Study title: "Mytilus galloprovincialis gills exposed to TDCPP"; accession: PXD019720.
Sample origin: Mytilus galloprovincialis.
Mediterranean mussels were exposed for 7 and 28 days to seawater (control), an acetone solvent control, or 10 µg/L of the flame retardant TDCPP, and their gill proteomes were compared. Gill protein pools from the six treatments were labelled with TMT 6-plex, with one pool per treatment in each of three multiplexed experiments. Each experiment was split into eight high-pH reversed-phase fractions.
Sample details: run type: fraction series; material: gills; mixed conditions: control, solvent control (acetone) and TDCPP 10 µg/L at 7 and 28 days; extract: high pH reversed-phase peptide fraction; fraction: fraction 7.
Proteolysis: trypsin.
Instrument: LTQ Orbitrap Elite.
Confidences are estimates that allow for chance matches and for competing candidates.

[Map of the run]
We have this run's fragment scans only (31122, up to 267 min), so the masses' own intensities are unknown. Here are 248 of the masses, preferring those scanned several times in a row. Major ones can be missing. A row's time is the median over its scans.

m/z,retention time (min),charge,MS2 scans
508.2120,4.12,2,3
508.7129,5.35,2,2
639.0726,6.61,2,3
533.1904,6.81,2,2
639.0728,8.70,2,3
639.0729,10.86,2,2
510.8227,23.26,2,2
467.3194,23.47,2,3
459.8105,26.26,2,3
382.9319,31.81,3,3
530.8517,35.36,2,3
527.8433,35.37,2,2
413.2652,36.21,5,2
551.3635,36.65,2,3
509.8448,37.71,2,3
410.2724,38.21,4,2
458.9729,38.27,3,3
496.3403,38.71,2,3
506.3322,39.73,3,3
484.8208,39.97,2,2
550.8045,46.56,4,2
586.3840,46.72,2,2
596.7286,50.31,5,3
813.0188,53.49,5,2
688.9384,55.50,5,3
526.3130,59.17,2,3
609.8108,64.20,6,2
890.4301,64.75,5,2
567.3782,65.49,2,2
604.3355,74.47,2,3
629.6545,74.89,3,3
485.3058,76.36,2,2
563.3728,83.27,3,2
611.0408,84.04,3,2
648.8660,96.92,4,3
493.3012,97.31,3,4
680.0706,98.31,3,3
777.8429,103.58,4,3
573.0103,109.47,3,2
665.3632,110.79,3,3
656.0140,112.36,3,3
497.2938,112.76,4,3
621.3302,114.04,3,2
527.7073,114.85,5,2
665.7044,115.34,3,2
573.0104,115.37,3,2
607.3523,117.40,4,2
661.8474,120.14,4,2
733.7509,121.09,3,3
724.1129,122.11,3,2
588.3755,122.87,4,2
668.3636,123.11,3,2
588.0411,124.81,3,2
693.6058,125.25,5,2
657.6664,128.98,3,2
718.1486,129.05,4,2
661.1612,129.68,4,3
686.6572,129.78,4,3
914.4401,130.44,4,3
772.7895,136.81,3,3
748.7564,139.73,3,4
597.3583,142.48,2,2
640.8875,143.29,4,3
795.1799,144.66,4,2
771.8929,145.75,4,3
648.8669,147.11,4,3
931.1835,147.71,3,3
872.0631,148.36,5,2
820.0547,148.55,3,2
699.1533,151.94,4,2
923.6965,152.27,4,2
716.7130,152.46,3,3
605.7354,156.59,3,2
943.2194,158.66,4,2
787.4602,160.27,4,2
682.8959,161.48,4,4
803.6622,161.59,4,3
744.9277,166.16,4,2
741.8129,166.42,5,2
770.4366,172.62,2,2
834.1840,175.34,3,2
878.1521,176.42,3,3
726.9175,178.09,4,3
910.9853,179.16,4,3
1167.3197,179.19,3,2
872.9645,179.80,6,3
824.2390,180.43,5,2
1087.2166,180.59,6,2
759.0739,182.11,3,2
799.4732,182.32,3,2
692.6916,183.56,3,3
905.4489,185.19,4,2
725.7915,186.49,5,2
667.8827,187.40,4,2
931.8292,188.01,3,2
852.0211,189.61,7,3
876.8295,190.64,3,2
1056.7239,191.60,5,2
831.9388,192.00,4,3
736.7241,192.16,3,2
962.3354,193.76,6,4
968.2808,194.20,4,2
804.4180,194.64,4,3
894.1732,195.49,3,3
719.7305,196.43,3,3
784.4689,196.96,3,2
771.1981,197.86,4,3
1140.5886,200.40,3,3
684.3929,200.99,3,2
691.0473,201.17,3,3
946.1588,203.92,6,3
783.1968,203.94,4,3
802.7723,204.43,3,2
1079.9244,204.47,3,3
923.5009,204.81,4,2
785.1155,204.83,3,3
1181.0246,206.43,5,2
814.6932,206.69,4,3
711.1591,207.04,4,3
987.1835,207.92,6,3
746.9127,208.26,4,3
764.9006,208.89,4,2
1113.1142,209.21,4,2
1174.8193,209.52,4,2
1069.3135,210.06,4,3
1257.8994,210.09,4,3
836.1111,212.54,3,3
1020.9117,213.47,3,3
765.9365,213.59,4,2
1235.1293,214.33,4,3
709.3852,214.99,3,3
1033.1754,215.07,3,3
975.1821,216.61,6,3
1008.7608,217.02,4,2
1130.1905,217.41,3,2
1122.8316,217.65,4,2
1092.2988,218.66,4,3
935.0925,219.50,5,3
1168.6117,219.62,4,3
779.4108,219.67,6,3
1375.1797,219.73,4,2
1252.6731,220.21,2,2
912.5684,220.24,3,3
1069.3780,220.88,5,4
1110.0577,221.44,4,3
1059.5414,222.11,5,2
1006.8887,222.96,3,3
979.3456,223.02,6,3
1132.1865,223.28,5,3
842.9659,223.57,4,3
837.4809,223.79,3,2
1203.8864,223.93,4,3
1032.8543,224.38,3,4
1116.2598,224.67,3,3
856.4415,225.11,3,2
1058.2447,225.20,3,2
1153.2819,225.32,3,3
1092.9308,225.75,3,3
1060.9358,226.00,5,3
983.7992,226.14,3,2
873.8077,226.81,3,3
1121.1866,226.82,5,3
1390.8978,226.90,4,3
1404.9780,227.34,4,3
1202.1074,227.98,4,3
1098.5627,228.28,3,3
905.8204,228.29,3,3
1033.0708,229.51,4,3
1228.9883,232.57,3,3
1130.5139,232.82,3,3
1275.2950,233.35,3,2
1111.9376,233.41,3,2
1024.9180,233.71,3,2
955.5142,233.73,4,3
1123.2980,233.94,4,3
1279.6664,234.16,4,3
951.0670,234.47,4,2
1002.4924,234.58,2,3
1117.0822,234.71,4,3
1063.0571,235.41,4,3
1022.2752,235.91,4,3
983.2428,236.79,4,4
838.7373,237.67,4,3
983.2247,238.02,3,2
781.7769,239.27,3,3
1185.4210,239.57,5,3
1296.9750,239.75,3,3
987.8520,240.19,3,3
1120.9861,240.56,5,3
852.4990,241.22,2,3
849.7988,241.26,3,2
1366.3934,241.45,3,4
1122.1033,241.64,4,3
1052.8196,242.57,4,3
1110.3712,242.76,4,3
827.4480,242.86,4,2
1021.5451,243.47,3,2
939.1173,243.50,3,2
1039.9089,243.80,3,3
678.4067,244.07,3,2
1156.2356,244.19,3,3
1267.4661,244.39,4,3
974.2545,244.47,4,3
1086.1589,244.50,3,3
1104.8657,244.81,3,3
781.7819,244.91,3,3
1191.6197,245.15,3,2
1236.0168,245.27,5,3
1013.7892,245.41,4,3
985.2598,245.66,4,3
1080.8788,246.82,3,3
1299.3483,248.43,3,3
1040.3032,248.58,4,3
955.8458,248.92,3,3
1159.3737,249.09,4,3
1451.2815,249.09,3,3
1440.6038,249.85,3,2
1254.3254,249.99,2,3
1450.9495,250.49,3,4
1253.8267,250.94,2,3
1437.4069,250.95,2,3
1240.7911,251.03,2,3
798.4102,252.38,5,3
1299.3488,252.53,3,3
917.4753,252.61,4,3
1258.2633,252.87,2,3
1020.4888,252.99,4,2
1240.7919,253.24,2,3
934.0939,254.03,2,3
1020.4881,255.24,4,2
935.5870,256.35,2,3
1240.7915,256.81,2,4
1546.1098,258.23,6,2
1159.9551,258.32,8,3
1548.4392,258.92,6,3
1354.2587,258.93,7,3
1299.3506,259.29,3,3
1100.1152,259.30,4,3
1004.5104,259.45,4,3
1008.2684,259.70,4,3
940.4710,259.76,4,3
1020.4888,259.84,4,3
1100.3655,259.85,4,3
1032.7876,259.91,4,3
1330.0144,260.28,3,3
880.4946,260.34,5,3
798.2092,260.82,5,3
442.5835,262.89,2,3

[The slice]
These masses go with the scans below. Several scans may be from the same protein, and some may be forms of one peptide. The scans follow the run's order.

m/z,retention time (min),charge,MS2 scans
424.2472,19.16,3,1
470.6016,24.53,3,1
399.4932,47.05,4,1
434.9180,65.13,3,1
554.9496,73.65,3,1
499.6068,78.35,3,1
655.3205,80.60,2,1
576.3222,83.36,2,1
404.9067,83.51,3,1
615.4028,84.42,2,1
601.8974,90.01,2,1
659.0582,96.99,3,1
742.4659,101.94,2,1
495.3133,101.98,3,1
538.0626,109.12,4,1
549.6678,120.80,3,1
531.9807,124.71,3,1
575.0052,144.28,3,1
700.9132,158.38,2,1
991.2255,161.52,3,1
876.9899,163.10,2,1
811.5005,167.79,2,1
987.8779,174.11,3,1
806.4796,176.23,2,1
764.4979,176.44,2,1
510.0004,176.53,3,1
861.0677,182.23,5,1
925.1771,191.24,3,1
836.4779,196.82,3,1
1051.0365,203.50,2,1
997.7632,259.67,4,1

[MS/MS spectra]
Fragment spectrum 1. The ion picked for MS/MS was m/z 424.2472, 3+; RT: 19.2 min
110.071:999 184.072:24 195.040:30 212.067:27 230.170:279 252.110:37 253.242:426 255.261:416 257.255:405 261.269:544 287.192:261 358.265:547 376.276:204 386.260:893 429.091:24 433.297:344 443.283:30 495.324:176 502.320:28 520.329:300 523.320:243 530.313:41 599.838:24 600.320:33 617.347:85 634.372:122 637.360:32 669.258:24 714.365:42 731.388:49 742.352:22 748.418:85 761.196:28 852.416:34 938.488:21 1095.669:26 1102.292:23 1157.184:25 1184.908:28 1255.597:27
Candidate: (+229.16)-GVHNNSGK(+229.16) - confident, 99%
Protein: Uncharacterized protein (MGAL_10B051591, A0A8B6F5F5)
Fragment annotation: 376.276 = y1 | 433.297 = y2 | 520.329 = y3 | 634.372 = y4 | 748.418 = y5 | 287.192 = b1 | 386.260 = b2 | 523.320 = b3 | 637.360 = b4 | 502.320 = y3-H2O | 617.347 = y4-NH3 | 731.388 = y5-NH3 | 358.265 = a2 | 495.324 = a3 | 252.110 = internal HN | 110.071 = H immonium | 230.170 = tag ion

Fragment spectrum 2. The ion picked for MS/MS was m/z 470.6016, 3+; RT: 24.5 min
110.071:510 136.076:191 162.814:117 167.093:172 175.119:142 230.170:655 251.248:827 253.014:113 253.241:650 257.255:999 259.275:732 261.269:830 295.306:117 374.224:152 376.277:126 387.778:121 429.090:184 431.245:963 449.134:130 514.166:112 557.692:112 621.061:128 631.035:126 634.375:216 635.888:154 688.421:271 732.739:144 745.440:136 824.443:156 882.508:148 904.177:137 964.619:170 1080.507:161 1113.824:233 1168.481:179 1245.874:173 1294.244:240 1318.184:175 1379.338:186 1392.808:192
Candidate: (+229.16)-SGGPHGPSQK(+229.16) - confident, 99%
Protein: SSD domain-containing protein (MGAL_10B008209, A0A8B6FZM5)
Fragment annotation: 376.277 = y1 | 688.421 = y4 | 745.440 = y5 | 882.508 = y6 | 374.224 = b2 | 431.245 = b3 | 110.071 = H immonium | 230.170 = tag ion

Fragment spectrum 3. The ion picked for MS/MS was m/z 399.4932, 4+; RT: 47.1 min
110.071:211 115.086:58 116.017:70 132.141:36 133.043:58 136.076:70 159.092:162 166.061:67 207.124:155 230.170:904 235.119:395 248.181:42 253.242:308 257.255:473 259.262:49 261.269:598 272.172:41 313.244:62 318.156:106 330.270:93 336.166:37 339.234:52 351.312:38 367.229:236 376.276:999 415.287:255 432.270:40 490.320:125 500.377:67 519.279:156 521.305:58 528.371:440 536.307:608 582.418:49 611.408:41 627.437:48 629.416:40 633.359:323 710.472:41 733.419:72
Candidate: IGK(+229.16)PHTVPC(+57.02)K(+229.16) - confident, 99%
Protein: Small ribosomal subunit protein uS5 (MGAL_10B072750, A0A8B6HN22)
Fragment annotation: 376.276 = y1 | 536.307 = y2 | 633.359 = y3 | 528.371 = b3 | 432.270 = b6^2+ | 519.279 = y2-NH3 | 500.377 = a3 | 318.156 = internal PHT-H2O | 336.166 = internal PHT | 110.071 = H immonium | 133.043 = C(cam) immonium | 230.170 = tag ion

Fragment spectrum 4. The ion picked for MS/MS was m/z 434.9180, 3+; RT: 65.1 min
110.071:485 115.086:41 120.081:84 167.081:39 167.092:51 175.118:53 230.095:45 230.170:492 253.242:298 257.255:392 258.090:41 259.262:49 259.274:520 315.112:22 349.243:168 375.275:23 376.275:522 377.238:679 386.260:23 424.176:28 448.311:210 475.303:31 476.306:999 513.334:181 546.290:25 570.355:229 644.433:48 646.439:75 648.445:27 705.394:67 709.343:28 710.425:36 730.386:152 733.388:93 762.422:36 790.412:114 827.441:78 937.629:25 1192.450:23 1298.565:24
Candidate: (+229.16)-FVPC(+57.02)GHK(+229.16) - confident, 99%
Protein: RING-type E3 ubiquitin transferase (MGAL_10B066650, A0A8B6ES16)
Fragment annotation: 376.275 = y1 | 513.334 = y2 | 570.355 = y3 | 730.386 = y4 | 827.441 = y5 | 377.238 = b1 | 476.306 = b2 | 733.388 = b4 | 790.412 = b5 | 349.243 = a1 | 448.311 = a2 | 705.394 = a4 | 230.095 = internal PC(+57.02)-CO | 258.090 = internal PC(+57.02) | 315.112 = internal PC(+57.02)G | 110.071 = H immonium | 120.081 = F immonium | 230.170 = tag ion

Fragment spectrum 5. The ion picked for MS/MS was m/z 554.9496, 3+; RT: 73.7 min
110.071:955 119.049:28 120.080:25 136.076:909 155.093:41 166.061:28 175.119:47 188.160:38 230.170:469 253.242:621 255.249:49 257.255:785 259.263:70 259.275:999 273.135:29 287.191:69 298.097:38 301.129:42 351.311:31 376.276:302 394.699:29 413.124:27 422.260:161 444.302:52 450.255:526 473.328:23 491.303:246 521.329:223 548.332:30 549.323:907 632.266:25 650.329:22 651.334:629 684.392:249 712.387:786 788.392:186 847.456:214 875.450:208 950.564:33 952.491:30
Candidate: (+229.16)-GYVYYHC(+57.02)DK(+229.16) - confident, 99%
Protein: Winged helix-turn-helix domain-containing protein (MGAL_10B088903, A0A8B6G020)
Fragment annotation: 376.276 = y1 | 491.303 = y2 | 651.334 = y3 | 788.392 = y4 | 394.699 = y4^2+ | 287.191 = b1 | 450.255 = b2 | 549.323 = b3 | 712.387 = b4 | 875.450 = b5 | 422.260 = a2 | 521.329 = a3 | 684.392 = a4 | 847.456 = a5 | 273.135 = internal YH-CO | 298.097 = internal HC(+57.02) | 301.129 = internal YH | 413.124 = internal HC(+57.02)D | 110.071 = H immonium | 136.076 = Y immonium | 230.170 = tag ion

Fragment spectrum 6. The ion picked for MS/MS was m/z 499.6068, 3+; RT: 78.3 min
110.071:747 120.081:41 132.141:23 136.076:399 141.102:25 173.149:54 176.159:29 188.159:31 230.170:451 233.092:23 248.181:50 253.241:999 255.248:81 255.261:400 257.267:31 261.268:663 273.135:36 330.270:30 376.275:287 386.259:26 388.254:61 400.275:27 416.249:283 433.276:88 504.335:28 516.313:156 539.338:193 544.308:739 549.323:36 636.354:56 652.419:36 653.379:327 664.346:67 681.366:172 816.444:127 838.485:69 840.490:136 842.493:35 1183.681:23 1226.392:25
Candidate: (+229.16)-WQHYNYK(+229.16) - confident, 99%
Protein: phospholipase A2 (AM593_00911, A0A3L5TSU9)
Fragment annotation: 376.275 = y1 | 539.338 = y2 | 653.379 = y3 | 816.444 = y4 | 416.249 = b1 | 544.308 = b2 | 681.366 = b3 | 636.354 = y3-NH3 | 388.254 = a1 | 516.313 = a2 | 110.071 = H immonium | 136.076 = Y immonium | 230.170 = tag ion

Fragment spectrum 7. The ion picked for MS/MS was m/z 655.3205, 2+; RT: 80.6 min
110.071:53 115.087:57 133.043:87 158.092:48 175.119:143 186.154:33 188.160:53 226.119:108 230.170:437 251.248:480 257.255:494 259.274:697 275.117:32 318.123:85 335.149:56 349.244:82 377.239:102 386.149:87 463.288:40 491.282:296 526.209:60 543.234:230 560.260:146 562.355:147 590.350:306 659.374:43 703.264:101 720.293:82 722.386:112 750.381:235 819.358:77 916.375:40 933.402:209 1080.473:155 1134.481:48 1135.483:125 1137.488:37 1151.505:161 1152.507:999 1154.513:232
Candidate: (+229.16)-FNVC(+57.02)PQC(+57.02)R - confident, 99%
Protein: RING-type E3 ubiquitin transferase (MGAL_10B066650, A0A8B6ES16)
Fragment annotation: 175.119 = y1 | 335.149 = y2 | 560.260 = y4 | 720.293 = y5 | 819.358 = y6 | 933.402 = y7 | 377.239 = b1 | 491.282 = b2 | 590.350 = b3 | 750.381 = b4 | 158.092 = y1-NH3 | 318.123 = y2-NH3 | 543.234 = y4-NH3 | 703.264 = y5-NH3 | 916.375 = y7-NH3 | 349.244 = a1 | 463.288 = a2 | 562.355 = a3 | 722.386 = a4 | 386.149 = internal C(+57.02)PQ | 133.043 = C(cam) immonium | 230.170 = tag ion

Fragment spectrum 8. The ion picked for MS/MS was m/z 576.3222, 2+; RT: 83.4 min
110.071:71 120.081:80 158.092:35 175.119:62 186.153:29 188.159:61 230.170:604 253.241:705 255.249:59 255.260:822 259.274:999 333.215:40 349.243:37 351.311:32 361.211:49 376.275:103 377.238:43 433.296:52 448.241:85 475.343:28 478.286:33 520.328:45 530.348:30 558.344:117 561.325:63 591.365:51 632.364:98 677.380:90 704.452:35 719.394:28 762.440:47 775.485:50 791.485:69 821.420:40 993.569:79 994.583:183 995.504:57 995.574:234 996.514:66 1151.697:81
Candidate: (+229.16)-TNLFGQSR - probable, 90%
Protein: Nuclear pore complex protein Nup153 (MGAL_10B086881, A0A8B6H8V2)
Fragment annotation: 175.119 = y1 | 821.420 = y7 | 558.344 = b3 | 762.440 = b5 | 158.092 = y1-NH3 | 530.348 = a3 | 120.081 = F immonium | 230.170 = tag ion

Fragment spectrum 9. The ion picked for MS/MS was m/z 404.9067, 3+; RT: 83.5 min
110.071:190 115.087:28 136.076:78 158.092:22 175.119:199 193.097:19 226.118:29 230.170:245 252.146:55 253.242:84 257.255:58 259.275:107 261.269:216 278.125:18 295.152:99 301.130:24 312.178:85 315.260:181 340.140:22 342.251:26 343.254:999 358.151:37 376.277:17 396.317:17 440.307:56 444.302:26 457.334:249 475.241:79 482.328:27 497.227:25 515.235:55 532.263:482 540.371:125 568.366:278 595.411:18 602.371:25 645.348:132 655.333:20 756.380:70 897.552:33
Candidate: (+229.16)-LPQIGYHR - confident, 99%
Protein: Winged helix-turn-helix domain-containing protein (MGAL_10B088903, A0A8B6G020)
Fragment annotation: 175.119 = y1 | 312.178 = y2 | 475.241 = y3 | 532.263 = y4 | 645.348 = y5 | 343.254 = b1 | 440.307 = b2 | 568.366 = b3 | 158.092 = y1-NH3 | 295.152 = y2-NH3 | 515.235 = y4-NH3 | 756.380 = y6-NH3 | 315.260 = a1 | 540.371 = a3 | 226.118 = internal PQ | 301.130 = internal YH | 358.151 = internal GYH | 110.071 = H immonium | 136.076 = Y immonium | 230.170 = tag ion

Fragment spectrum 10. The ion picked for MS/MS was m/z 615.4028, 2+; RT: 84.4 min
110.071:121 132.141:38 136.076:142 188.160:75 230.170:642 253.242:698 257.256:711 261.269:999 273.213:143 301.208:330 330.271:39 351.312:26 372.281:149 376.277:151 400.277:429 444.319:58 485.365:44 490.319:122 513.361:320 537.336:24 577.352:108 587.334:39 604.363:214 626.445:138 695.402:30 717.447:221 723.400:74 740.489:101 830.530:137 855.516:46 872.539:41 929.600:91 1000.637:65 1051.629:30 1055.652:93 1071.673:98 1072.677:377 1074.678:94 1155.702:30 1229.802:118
Candidate: (+229.16)-AVIINNK(+229.16) - confident, 98%
Protein: Caspase 7 (MGAL_10B020689, A0A8B6CB06)
Fragment annotation: 376.277 = y1 | 490.319 = y2 | 604.363 = y3 | 717.447 = y4 | 830.530 = y5 | 929.600 = y6 | 301.208 = b1 | 400.277 = b2 | 513.361 = b3 | 626.445 = b4 | 740.489 = b5 | 587.334 = y3-NH3 | 273.213 = a1 | 372.281 = a2 | 485.365 = a3 | 1229.802 = precursor | 230.170 = tag ion

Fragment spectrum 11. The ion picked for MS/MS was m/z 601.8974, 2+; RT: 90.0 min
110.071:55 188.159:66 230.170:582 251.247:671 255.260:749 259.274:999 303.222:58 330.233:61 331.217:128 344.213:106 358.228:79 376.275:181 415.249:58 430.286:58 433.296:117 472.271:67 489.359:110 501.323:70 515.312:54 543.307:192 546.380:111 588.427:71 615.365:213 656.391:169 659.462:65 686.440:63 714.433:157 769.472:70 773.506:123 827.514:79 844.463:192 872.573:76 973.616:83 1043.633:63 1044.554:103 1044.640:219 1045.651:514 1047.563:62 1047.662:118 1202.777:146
Candidate: (+229.16)-TVANVIK(+229.16) - confident, 99%
Protein: T-complex protein 1 subunit epsilon (MGAL_10B076912, A0A8B6BGH3)
Fragment annotation: 376.275 = y1 | 489.359 = y2 | 588.427 = y3 | 773.506 = y5 | 872.573 = y6 | 331.217 = b1 | 430.286 = b2 | 501.323 = b3 | 615.365 = b4 | 714.433 = b5 | 827.514 = b6 | 303.222 = a1 | 686.440 = a5 | 1202.777 = precursor | 230.170 = tag ion

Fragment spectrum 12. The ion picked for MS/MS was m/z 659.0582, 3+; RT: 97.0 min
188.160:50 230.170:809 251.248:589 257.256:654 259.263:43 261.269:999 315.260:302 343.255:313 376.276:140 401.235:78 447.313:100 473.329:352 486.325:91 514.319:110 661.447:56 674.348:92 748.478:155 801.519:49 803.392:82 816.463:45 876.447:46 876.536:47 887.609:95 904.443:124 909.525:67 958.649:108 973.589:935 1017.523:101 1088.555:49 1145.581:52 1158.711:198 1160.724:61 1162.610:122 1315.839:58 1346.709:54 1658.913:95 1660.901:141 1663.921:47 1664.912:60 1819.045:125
Candidate: (+229.16)-GNLC(+57.02)ETLAGK(+229.16)PK(+229.16) - confident, 99%
Protein: Caspase 7 (MGAL_10B020689, A0A8B6CB06)
Fragment annotation: 376.276 = y1 | 473.329 = y2 | 887.609 = y4 | 958.649 = y5 | 401.235 = b2 | 514.319 = b3 | 674.348 = b4 | 803.392 = b5 | 904.443 = b6 | 1017.523 = b7 | 1088.555 = b8 | 1145.581 = b9 | 486.325 = a3 | 876.447 = a6 | 230.170 = tag ion

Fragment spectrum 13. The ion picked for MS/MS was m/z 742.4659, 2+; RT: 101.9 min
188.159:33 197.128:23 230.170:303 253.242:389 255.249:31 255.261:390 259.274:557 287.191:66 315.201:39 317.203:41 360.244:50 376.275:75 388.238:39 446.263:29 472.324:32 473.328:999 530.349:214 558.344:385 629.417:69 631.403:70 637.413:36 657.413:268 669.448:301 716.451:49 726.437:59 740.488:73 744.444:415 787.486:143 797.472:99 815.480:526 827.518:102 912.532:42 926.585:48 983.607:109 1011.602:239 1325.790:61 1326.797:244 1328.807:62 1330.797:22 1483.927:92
Candidate: (+229.16)-GTGIVSAPVPK(+229.16) - confident, 98%
Protein: Small ribosomal subunit protein uS5 (MGAL_10B072750, A0A8B6HN22)
Fragment annotation: 376.275 = y1 | 473.328 = y2 | 669.448 = y4 | 740.488 = y5 | 827.518 = y6 | 926.585 = y7 | 287.191 = b1 | 388.238 = b2 | 558.344 = b4 | 657.413 = b5 | 744.444 = b6 | 815.480 = b7 | 912.532 = b8 | 1011.602 = b9 | 726.437 = b6-H2O | 797.472 = b7-H2O | 360.244 = a2 | 530.349 = a4 | 629.417 = a5 | 716.451 = a6 | 787.486 = a7 | 983.607 = a9 | 1483.927 = precursor | 197.128 = internal PV | 230.170 = tag ion

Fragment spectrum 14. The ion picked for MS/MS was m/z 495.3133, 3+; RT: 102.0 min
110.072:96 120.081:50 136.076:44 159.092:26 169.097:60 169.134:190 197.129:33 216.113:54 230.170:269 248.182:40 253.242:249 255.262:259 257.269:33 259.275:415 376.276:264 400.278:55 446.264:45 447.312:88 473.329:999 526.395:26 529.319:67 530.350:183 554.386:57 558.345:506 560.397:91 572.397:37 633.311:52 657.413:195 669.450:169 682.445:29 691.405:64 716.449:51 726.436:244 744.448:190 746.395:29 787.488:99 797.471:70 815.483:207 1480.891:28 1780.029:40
The same neutral mass as scan 13, in a different charge state and at about the same time. Shared peaks include that scan's b4, b5, b6, b7, y1, y2 and y4.
Candidate: (+229.16)-GTGIVSAPVPK(+229.16) - confident, 99%
Protein: Small ribosomal subunit protein uS5 (MGAL_10B072750, A0A8B6HN22)
Fragment annotation: 376.276 = y1 | 473.329 = y2 | 572.397 = y3 | 669.450 = y4 | 558.345 = b4 | 657.413 = b5 | 744.448 = b6 | 815.483 = b7 | 554.386 = y3-H2O | 726.436 = b6-H2O | 797.471 = b7-H2O | 530.350 = a4 | 716.449 = a6 | 787.488 = a7 | 169.097 = internal AP | 169.134 = internal PV-CO | 197.129 = internal PV | 230.170 = tag ion

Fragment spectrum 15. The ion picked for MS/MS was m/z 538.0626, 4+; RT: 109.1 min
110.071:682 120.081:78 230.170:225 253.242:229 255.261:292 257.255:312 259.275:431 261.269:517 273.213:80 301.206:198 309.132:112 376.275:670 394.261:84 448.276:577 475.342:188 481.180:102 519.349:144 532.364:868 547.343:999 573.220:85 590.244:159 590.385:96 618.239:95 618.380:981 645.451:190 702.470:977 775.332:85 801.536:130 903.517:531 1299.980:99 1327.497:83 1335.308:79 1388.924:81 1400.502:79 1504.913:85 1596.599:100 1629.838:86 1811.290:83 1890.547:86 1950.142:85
Candidate: (+229.16)-AFVAIGDHNGHVGLGVK(+229.16) - confident, 99%
Protein: Small ribosomal subunit protein uS5 (MGAL_10B072750, A0A8B6HN22)
Fragment annotation: 376.275 = y1 | 475.342 = y2 | 532.364 = y3 | 645.451 = y4 | 702.470 = y5 | 801.536 = y6 | 301.206 = b1 | 448.276 = b2 | 547.343 = b3 | 618.380 = b4 | 903.517 = b7 | 273.213 = a1 | 519.349 = a3 | 590.385 = a4 | 309.132 = internal HNG | 110.071 = H immonium | 120.081 = F immonium | 230.170 = tag ion

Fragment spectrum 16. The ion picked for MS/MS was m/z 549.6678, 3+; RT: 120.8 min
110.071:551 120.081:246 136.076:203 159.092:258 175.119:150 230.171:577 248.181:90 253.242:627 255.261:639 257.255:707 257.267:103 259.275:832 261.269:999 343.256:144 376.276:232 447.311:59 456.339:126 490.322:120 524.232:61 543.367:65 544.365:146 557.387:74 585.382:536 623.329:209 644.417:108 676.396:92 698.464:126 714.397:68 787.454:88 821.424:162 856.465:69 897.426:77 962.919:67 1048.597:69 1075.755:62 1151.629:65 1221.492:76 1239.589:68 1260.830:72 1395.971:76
Candidate: (+229.16)-LISTPYAGAPAK(+229.16) - probable, 90%
Protein: Uncharacterized protein (MGAL_10B025606, A0A8B6HJK9)
Fragment annotation: 376.276 = y1 | 447.311 = y2 | 544.365 = y3 | 343.256 = b1 | 456.339 = b2 | 543.367 = b3 | 644.417 = b4 | 136.076 = Y immonium | 230.171 = tag ion

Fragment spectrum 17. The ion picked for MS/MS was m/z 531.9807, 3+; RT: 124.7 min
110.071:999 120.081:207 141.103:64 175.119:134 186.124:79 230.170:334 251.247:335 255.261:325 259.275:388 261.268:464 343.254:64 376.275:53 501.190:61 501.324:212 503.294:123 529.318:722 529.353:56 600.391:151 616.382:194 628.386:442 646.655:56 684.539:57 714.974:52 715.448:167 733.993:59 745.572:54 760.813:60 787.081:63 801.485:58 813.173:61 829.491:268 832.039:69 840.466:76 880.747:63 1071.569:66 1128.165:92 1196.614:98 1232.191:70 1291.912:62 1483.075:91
Candidate: (+229.16)-LGEVHNVLNTLR - confident, 99%
Protein: Centrosomal protein of 70 kDa (MGAL_10B085899, A0A8B6E6F1)
Fragment annotation: 175.119 = y1 | 503.294 = y4 | 616.382 = y5 | 715.448 = y6 | 829.491 = y7 | 343.254 = b1 | 529.318 = b3 | 628.386 = b4 | 186.124 = y3-H2O^2+ | 501.324 = a3 | 600.391 = a4 | 110.071 = H immonium | 230.170 = tag ion

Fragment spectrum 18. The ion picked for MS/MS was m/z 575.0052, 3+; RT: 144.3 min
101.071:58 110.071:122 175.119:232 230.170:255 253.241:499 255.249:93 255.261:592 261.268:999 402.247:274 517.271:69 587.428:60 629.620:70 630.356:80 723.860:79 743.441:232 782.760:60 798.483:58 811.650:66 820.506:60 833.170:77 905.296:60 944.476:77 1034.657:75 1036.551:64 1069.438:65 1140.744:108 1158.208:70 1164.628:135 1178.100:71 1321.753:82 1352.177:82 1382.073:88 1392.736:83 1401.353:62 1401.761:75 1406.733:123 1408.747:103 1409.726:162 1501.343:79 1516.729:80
Candidate: (+229.16)-K(+229.16)MFDILDVQR - probable, 90%
Protein: Centrosomal protein of 70 kDa (MGAL_10B085899, A0A8B6E6F1)
Fragment annotation: 175.119 = y1 | 402.247 = y3 | 517.271 = y4 | 630.356 = y5 | 743.441 = y6 | 587.428 = b1 | 1321.753 = b7 | 101.071 = Q immonium | 230.170 = tag ion

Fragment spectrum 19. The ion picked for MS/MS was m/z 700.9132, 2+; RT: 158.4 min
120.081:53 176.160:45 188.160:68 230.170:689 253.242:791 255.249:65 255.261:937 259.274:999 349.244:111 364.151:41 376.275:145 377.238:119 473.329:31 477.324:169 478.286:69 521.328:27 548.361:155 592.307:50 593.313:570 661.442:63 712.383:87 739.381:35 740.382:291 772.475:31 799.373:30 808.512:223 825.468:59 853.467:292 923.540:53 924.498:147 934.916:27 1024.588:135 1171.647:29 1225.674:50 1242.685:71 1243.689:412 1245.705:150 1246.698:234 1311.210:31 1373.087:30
Candidate: (+229.16)-FTDFLATK(+229.16) - confident, 99%
Protein: L-dopachrome isomerase (MGAL_10B060188, A0A451FY67)
Fragment annotation: 376.275 = y1 | 477.324 = y2 | 548.361 = y3 | 661.442 = y4 | 808.512 = y5 | 923.540 = y6 | 1024.588 = y7 | 377.238 = b1 | 478.286 = b2 | 593.313 = b3 | 740.382 = b4 | 853.467 = b5 | 924.498 = b6 | 349.244 = a1 | 712.383 = a4 | 825.468 = a5 | 364.151 = internal TDF | 120.081 = F immonium | 230.170 = tag ion

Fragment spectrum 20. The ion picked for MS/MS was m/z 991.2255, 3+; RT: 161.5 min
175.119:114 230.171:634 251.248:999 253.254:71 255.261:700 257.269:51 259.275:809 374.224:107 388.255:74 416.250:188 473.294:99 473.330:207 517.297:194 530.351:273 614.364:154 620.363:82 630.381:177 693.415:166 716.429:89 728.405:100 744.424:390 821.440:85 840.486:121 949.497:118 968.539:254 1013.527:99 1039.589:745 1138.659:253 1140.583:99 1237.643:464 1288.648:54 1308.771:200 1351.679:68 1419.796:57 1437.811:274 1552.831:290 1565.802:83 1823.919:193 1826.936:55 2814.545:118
Candidate: (+229.16)-GSVFSNQIK(+229.16)DEGIVPTLNPAASIR - confident, 99%
Protein: FAS1 domain-containing protein (MGAL_10B041564, A0A8B6F6T7)
Fragment annotation: 175.119 = y1 | 614.364 = y6 | 728.405 = y7 | 1039.589 = y10 | 1138.659 = y11 | 1308.771 = y13 | 1437.811 = y14 | 1552.831 = y15 | 374.224 = b2 | 473.294 = b3 | 620.363 = b4 | 821.440 = b6 | 949.497 = b7 | 1419.796 = y14-H2O | 230.171 = tag ion

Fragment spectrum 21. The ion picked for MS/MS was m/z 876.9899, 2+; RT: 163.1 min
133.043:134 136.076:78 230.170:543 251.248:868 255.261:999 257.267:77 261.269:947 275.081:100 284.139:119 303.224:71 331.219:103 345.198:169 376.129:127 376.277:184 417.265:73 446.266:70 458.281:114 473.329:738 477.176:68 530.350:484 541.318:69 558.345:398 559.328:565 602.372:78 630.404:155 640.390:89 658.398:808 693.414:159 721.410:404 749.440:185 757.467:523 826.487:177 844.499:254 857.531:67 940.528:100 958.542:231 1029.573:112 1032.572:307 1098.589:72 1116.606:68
Candidate: (+229.16)-TNIYPWFEPK(+229.16) - confident, 99%
Protein: FAS1 domain-containing protein (MGAL_10B041564, A0A8B6F6T7)
Fragment annotation: 376.277 = y1 | 473.329 = y2 | 602.372 = y3 | 749.440 = y4 | 1032.572 = y6 | 331.219 = b1 | 558.345 = b3 | 721.410 = b4 | 541.318 = b3-NH3 | 303.224 = a1 | 417.265 = a2 | 530.350 = a3 | 693.414 = a4 | 136.076 = Y immonium | 230.170 = tag ion

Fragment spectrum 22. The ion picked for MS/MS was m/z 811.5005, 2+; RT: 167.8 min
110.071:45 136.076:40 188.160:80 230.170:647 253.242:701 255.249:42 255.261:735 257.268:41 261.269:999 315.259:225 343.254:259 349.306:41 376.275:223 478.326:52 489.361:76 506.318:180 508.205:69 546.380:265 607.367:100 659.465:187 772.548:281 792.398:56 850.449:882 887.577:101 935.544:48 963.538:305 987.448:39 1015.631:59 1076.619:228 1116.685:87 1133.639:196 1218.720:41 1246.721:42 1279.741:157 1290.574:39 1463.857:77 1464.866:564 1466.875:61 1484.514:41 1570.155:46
Candidate: (+229.16)-LYTQDLLGLK(+229.16) - confident, 99%
Protein: Palmitoyl-protein thioesterase 1 (MGAL_10B082626, A0A8B6D6E2)
Fragment annotation: 376.275 = y1 | 489.361 = y2 | 546.380 = y3 | 659.465 = y4 | 772.548 = y5 | 887.577 = y6 | 1015.631 = y7 | 1116.685 = y8 | 1279.741 = y9 | 343.254 = b1 | 506.318 = b2 | 607.367 = b3 | 850.449 = b5 | 963.538 = b6 | 1076.619 = b7 | 1133.639 = b8 | 1246.721 = b9 | 315.259 = a1 | 478.326 = a2 | 935.544 = a6 | 508.205 = internal YTQD | 136.076 = Y immonium | 230.170 = tag ion

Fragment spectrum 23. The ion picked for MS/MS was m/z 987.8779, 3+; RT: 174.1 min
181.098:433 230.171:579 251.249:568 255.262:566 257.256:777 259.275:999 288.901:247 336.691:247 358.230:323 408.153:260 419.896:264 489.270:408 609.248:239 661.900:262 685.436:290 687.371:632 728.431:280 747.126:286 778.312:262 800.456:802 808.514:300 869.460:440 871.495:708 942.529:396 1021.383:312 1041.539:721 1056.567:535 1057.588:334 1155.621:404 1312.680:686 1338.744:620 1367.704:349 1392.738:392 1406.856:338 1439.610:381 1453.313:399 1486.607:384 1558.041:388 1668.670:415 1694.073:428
Candidate: (+229.16)-QMPTIAANQQPTIAIITANYSEK(+229.16) - confident, 99%
Protein: Winged helix-turn-helix domain-containing protein (MGAL_10B088903, A0A8B6G020)
Fragment annotation: 869.460 = y5 | 1041.539 = y7 | 1338.744 = y10 | 358.230 = b1 | 489.270 = b2 | 687.371 = b4 | 800.456 = b5 | 871.495 = b6 | 942.529 = b7 | 1056.567 = b8 | 1312.680 = b10 | 230.171 = tag ion

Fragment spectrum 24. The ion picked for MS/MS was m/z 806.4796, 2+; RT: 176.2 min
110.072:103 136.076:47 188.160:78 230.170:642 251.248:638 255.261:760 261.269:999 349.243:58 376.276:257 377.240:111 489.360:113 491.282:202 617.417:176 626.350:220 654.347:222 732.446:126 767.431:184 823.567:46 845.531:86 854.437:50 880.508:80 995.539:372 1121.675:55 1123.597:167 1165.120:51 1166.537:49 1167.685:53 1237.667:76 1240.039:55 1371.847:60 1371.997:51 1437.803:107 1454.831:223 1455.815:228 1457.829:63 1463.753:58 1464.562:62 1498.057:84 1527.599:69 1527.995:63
Candidate: (+229.16)-FNYLLDQIK(+229.16) - confident, 99%
Protein: Dynein heavy chain tail domain-containing protein (MGAL_10B018275, A0A8B6FLH4)
Fragment annotation: 376.276 = y1 | 489.360 = y2 | 617.417 = y3 | 732.446 = y4 | 845.531 = y5 | 1121.675 = y7 | 377.240 = b1 | 491.282 = b2 | 654.347 = b3 | 767.431 = b4 | 880.508 = b5 | 995.539 = b6 | 1123.597 = b7 | 349.243 = a1 | 626.350 = a3 | 136.076 = Y immonium | 230.170 = tag ion

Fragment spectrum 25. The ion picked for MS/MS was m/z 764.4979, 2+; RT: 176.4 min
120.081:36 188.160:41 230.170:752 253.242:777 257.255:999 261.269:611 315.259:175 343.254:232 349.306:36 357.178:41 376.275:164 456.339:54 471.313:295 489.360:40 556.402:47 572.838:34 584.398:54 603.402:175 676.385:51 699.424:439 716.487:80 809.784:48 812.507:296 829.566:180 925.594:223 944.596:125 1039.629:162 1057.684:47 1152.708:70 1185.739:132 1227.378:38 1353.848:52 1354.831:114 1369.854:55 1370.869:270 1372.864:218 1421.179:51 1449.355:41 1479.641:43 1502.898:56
Candidate: (+229.16)-IQIDLINLK(+229.16) - confident, 99%
Protein: C-type lectin domain-containing protein (AM593_10450, A0A3L5TS86)
Fragment annotation: 376.275 = y1 | 489.360 = y2 | 603.402 = y3 | 716.487 = y4 | 829.566 = y5 | 944.596 = y6 | 1057.684 = y7 | 1185.739 = y8 | 343.254 = b1 | 471.313 = b2 | 584.398 = b3 | 699.424 = b4 | 812.507 = b5 | 925.594 = b6 | 1039.629 = b7 | 1152.708 = b8 | 315.259 = a1 | 556.402 = a3 | 357.178 = internal QID | 230.170 = tag ion

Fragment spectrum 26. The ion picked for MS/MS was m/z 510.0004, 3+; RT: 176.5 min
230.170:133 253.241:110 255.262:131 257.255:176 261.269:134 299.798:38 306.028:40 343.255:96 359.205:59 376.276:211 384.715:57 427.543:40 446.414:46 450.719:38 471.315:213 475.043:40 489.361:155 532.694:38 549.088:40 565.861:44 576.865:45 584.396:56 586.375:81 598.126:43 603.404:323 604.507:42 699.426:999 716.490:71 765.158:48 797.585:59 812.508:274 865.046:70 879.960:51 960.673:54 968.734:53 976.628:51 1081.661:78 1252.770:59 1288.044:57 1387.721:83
Same neutral mass as scan 25, at another charge and at about the same time. The peaks in common include scan 25's b2, b3, b4, b5, y1, y2, y3 and y4.
Candidate: (+229.16)-IQIDLINLK(+229.16) - confident, 99%
Protein: C-type lectin domain-containing protein (AM593_10450, A0A3L5TS86)
Fragment annotation: 376.276 = y1 | 489.361 = y2 | 603.404 = y3 | 716.490 = y4 | 343.255 = b1 | 471.315 = b2 | 584.396 = b3 | 699.426 = b4 | 812.508 = b5 | 586.375 = y3-NH3 | 230.170 = tag ion

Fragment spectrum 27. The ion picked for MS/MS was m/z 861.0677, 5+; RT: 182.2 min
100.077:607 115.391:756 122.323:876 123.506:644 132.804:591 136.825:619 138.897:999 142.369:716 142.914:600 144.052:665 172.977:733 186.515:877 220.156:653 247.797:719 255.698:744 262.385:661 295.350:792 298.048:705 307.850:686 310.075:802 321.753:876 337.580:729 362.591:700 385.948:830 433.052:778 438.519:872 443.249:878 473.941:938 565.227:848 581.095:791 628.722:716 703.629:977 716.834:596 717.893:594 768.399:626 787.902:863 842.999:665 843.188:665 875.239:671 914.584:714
Candidate: no peptide assigned

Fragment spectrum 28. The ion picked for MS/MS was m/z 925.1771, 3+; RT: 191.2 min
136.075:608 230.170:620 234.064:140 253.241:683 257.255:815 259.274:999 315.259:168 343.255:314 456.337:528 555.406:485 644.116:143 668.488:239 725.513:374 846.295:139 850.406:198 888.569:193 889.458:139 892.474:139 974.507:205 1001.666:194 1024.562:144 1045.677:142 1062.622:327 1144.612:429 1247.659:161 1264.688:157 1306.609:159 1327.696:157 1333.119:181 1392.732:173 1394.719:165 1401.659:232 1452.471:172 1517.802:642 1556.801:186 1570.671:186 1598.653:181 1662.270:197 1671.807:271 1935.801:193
Candidate: (+229.16)-LLVIGYITDYESDQGFK(+229.16)PTR - confident, 99%
Protein: Enoyl reductase (ER) domain-containing protein (MGAL_10B037349, A0A8B6CCE9)
Fragment annotation: 1062.622 = y7 | 1264.688 = y9 | 1556.801 = y11 | 1671.807 = y12 | 343.255 = b1 | 456.337 = b2 | 555.406 = b3 | 668.488 = b4 | 725.513 = b5 | 888.569 = b6 | 1001.666 = b7 | 1247.659 = y9-NH3 | 315.259 = a1 | 136.075 = Y immonium | 230.170 = tag ion

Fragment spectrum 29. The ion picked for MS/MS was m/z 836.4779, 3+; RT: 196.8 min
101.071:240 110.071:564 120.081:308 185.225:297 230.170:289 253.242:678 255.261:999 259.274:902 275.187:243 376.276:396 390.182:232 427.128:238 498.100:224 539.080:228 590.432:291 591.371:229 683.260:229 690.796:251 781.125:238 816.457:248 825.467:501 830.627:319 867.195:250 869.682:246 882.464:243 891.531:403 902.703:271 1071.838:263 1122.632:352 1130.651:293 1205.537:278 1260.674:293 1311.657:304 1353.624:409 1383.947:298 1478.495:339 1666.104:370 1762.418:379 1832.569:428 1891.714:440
Candidate: unassigned

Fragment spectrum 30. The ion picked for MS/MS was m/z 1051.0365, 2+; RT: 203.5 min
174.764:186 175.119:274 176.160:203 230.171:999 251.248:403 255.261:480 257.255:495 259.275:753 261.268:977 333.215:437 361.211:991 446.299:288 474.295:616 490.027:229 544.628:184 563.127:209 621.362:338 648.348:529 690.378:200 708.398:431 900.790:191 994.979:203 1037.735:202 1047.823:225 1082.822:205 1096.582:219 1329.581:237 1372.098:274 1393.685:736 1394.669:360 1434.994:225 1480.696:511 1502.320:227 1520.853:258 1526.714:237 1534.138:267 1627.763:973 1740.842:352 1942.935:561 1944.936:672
Candidate: (+229.16)-MIFSPFGSIEDC(+57.02)TVLR - probable, 90%
Protein: CUG-BP- and ETR3-like factor (MGAL_10B055590, A0A8B6HN67)
Fragment annotation: 175.119 = y1 | 648.348 = y5 | 1393.685 = y12 | 1480.696 = y13 | 1627.763 = y14 | 1740.842 = y15 | 361.211 = b1 | 474.295 = b2 | 621.362 = b3 | 708.398 = b4 | 1096.582 = b8 | 690.378 = b4-H2O | 333.215 = a1 | 446.299 = a2 | 230.171 = tag ion

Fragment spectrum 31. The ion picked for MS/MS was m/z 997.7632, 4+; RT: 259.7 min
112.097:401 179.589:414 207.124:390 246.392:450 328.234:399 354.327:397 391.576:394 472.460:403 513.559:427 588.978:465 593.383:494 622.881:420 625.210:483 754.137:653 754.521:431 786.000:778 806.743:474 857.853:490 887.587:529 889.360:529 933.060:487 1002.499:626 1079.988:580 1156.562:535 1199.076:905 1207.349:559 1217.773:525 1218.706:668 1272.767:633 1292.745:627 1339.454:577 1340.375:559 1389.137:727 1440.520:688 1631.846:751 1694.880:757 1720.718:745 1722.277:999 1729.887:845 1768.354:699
Candidate: no reliable match

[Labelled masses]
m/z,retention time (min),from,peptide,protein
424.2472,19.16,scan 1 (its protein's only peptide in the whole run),(+229.16)-GVHNNSGK(+229.16),Uncharacterized protein (A0A8B6F5F5) (rests on one peptide)
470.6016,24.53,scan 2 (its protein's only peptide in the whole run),(+229.16)-SGGPHGPSQK(+229.16),SSD domain-containing protein (A0A8B6FZM5) (rests on one peptide)
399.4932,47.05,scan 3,IGK(+229.16)PHTVPC(+57.02)K(+229.16),Small ribosomal subunit protein uS5 (A0A8B6HN22)
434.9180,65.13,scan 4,(+229.16)-FVPC(+57.02)GHK(+229.16),RING-type E3 ubiquitin transferase (A0A8B6ES16)
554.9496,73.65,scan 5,(+229.16)-GYVYYHC(+57.02)DK(+229.16),Winged helix-turn-helix domain-containing protein (A0A8B6G020)
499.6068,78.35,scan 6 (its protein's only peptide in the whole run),(+229.16)-WQHYNYK(+229.16),phospholipase A2 (A0A3L5TSU9) (rests on one peptide)
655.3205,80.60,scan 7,(+229.16)-FNVC(+57.02)PQC(+57.02)R,RING-type E3 ubiquitin transferase (A0A8B6ES16)
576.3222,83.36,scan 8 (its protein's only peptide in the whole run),(+229.16)-TNLFGQSR,Nuclear pore complex protein Nup153 (A0A8B6H8V2) (rests on one peptide)
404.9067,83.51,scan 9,(+229.16)-LPQIGYHR,Winged helix-turn-helix domain-containing protein (A0A8B6G020)
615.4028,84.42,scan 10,(+229.16)-AVIINNK(+229.16),Caspase 7 (A0A8B6CB06)
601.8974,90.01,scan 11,(+229.16)-TVANVIK(+229.16),T-complex protein 1 subunit epsilon (A0A8B6BGH3)
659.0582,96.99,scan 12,(+229.16)-GNLC(+57.02)ETLAGK(+229.16)PK(+229.16),Caspase 7 (A0A8B6CB06)
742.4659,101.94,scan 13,(+229.16)-GTGIVSAPVPK(+229.16),Small ribosomal subunit protein uS5 (A0A8B6HN22)
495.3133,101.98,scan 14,(+229.16)-GTGIVSAPVPK(+229.16),Small ribosomal subunit protein uS5 (A0A8B6HN22)
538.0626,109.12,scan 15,(+229.16)-AFVAIGDHNGHVGLGVK(+229.16),Small ribosomal subunit protein uS5 (A0A8B6HN22)
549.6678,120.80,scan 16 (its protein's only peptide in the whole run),(+229.16)-LISTPYAGAPAK(+229.16),Uncharacterized protein (A0A8B6HJK9) (rests on one peptide)
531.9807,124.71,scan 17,(+229.16)-LGEVHNVLNTLR,Centrosomal protein of 70 kDa (A0A8B6E6F1)
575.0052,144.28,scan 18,(+229.16)-K(+229.16)MFDILDVQR,Centrosomal protein of 70 kDa (A0A8B6E6F1)
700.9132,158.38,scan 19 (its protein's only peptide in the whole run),(+229.16)-FTDFLATK(+229.16),L-dopachrome isomerase (A0A451FY67) (rests on one peptide)
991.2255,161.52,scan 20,(+229.16)-GSVFSNQIK(+229.16)DEGIVPTLNPAASIR,FAS1 domain-containing protein (A0A8B6F6T7)
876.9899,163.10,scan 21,(+229.16)-TNIYPWFEPK(+229.16),FAS1 domain-containing protein (A0A8B6F6T7)
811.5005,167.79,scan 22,(+229.16)-LYTQDLLGLK(+229.16),Palmitoyl-protein thioesterase 1 (A0A8B6D6E2)
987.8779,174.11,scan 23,(+229.16)-QMPTIAANQQPTIAIITANYSEK(+229.16),Winged helix-turn-helix domain-containing protein (A0A8B6G020)
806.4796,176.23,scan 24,(+229.16)-FNYLLDQIK(+229.16),Dynein heavy chain tail domain-containing protein (A0A8B6FLH4)
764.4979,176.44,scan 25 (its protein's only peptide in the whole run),(+229.16)-IQIDLINLK(+229.16),C-type lectin domain-containing protein (A0A3L5TS86) (rests on one peptide)
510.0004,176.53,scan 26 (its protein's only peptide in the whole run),(+229.16)-IQIDLINLK(+229.16),C-type lectin domain-containing protein (A0A3L5TS86) (rests on one peptide)
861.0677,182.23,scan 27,unknown,-
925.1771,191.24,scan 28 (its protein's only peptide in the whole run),(+229.16)-LLVIGYITDYESDQGFK(+229.16)PTR,Enoyl reductase (ER) domain-containing protein (A0A8B6CCE9) (rests on one peptide)
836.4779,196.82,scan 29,unknown,-
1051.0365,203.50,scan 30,(+229.16)-MIFSPFGSIEDC(+57.02)TVLR,CUG-BP- and ETR3-like factor (A0A8B6HN67)
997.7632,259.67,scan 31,unknown,-

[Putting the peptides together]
- Scans 3, 13, 14 and 15: 3 peptides of Small ribosomal subunit protein uS5 (MGAL_10B072750, A0A8B6HN22). These scans cover residues 170-186, 218-227 and 245-255 of its 334 residues.
- Scans 4 and 7: 2 peptides of RING-type E3 ubiquitin transferase (MGAL_10B066650, A0A8B6ES16). These scans cover residues 813-819 and 829-836 of its 859 residues.
- Scans 5, 9 and 23: 3 peptides of Winged helix-turn-helix domain-containing protein (MGAL_10B088903, A0A8B6G020). These scans cover residues 127-149, 189-196 and 252-260 of its 459 residues.
- Scans 10 and 12: 2 peptides of Caspase 7 (MGAL_10B020689, A0A8B6CB06). These scans cover residues 61-67 and 159-170 of its 300 residues.
- Scans 17 and 18: 2 peptides of Centrosomal protein of 70 kDa (MGAL_10B085899, A0A8B6E6F1). These scans cover residues 436-447 and 512-521 of its 537 residues.
- Scans 20 and 21: 2 peptides of FAS1 domain-containing protein (MGAL_10B041564, A0A8B6F6T7). These scans cover residues 94-127 of its 298 residues.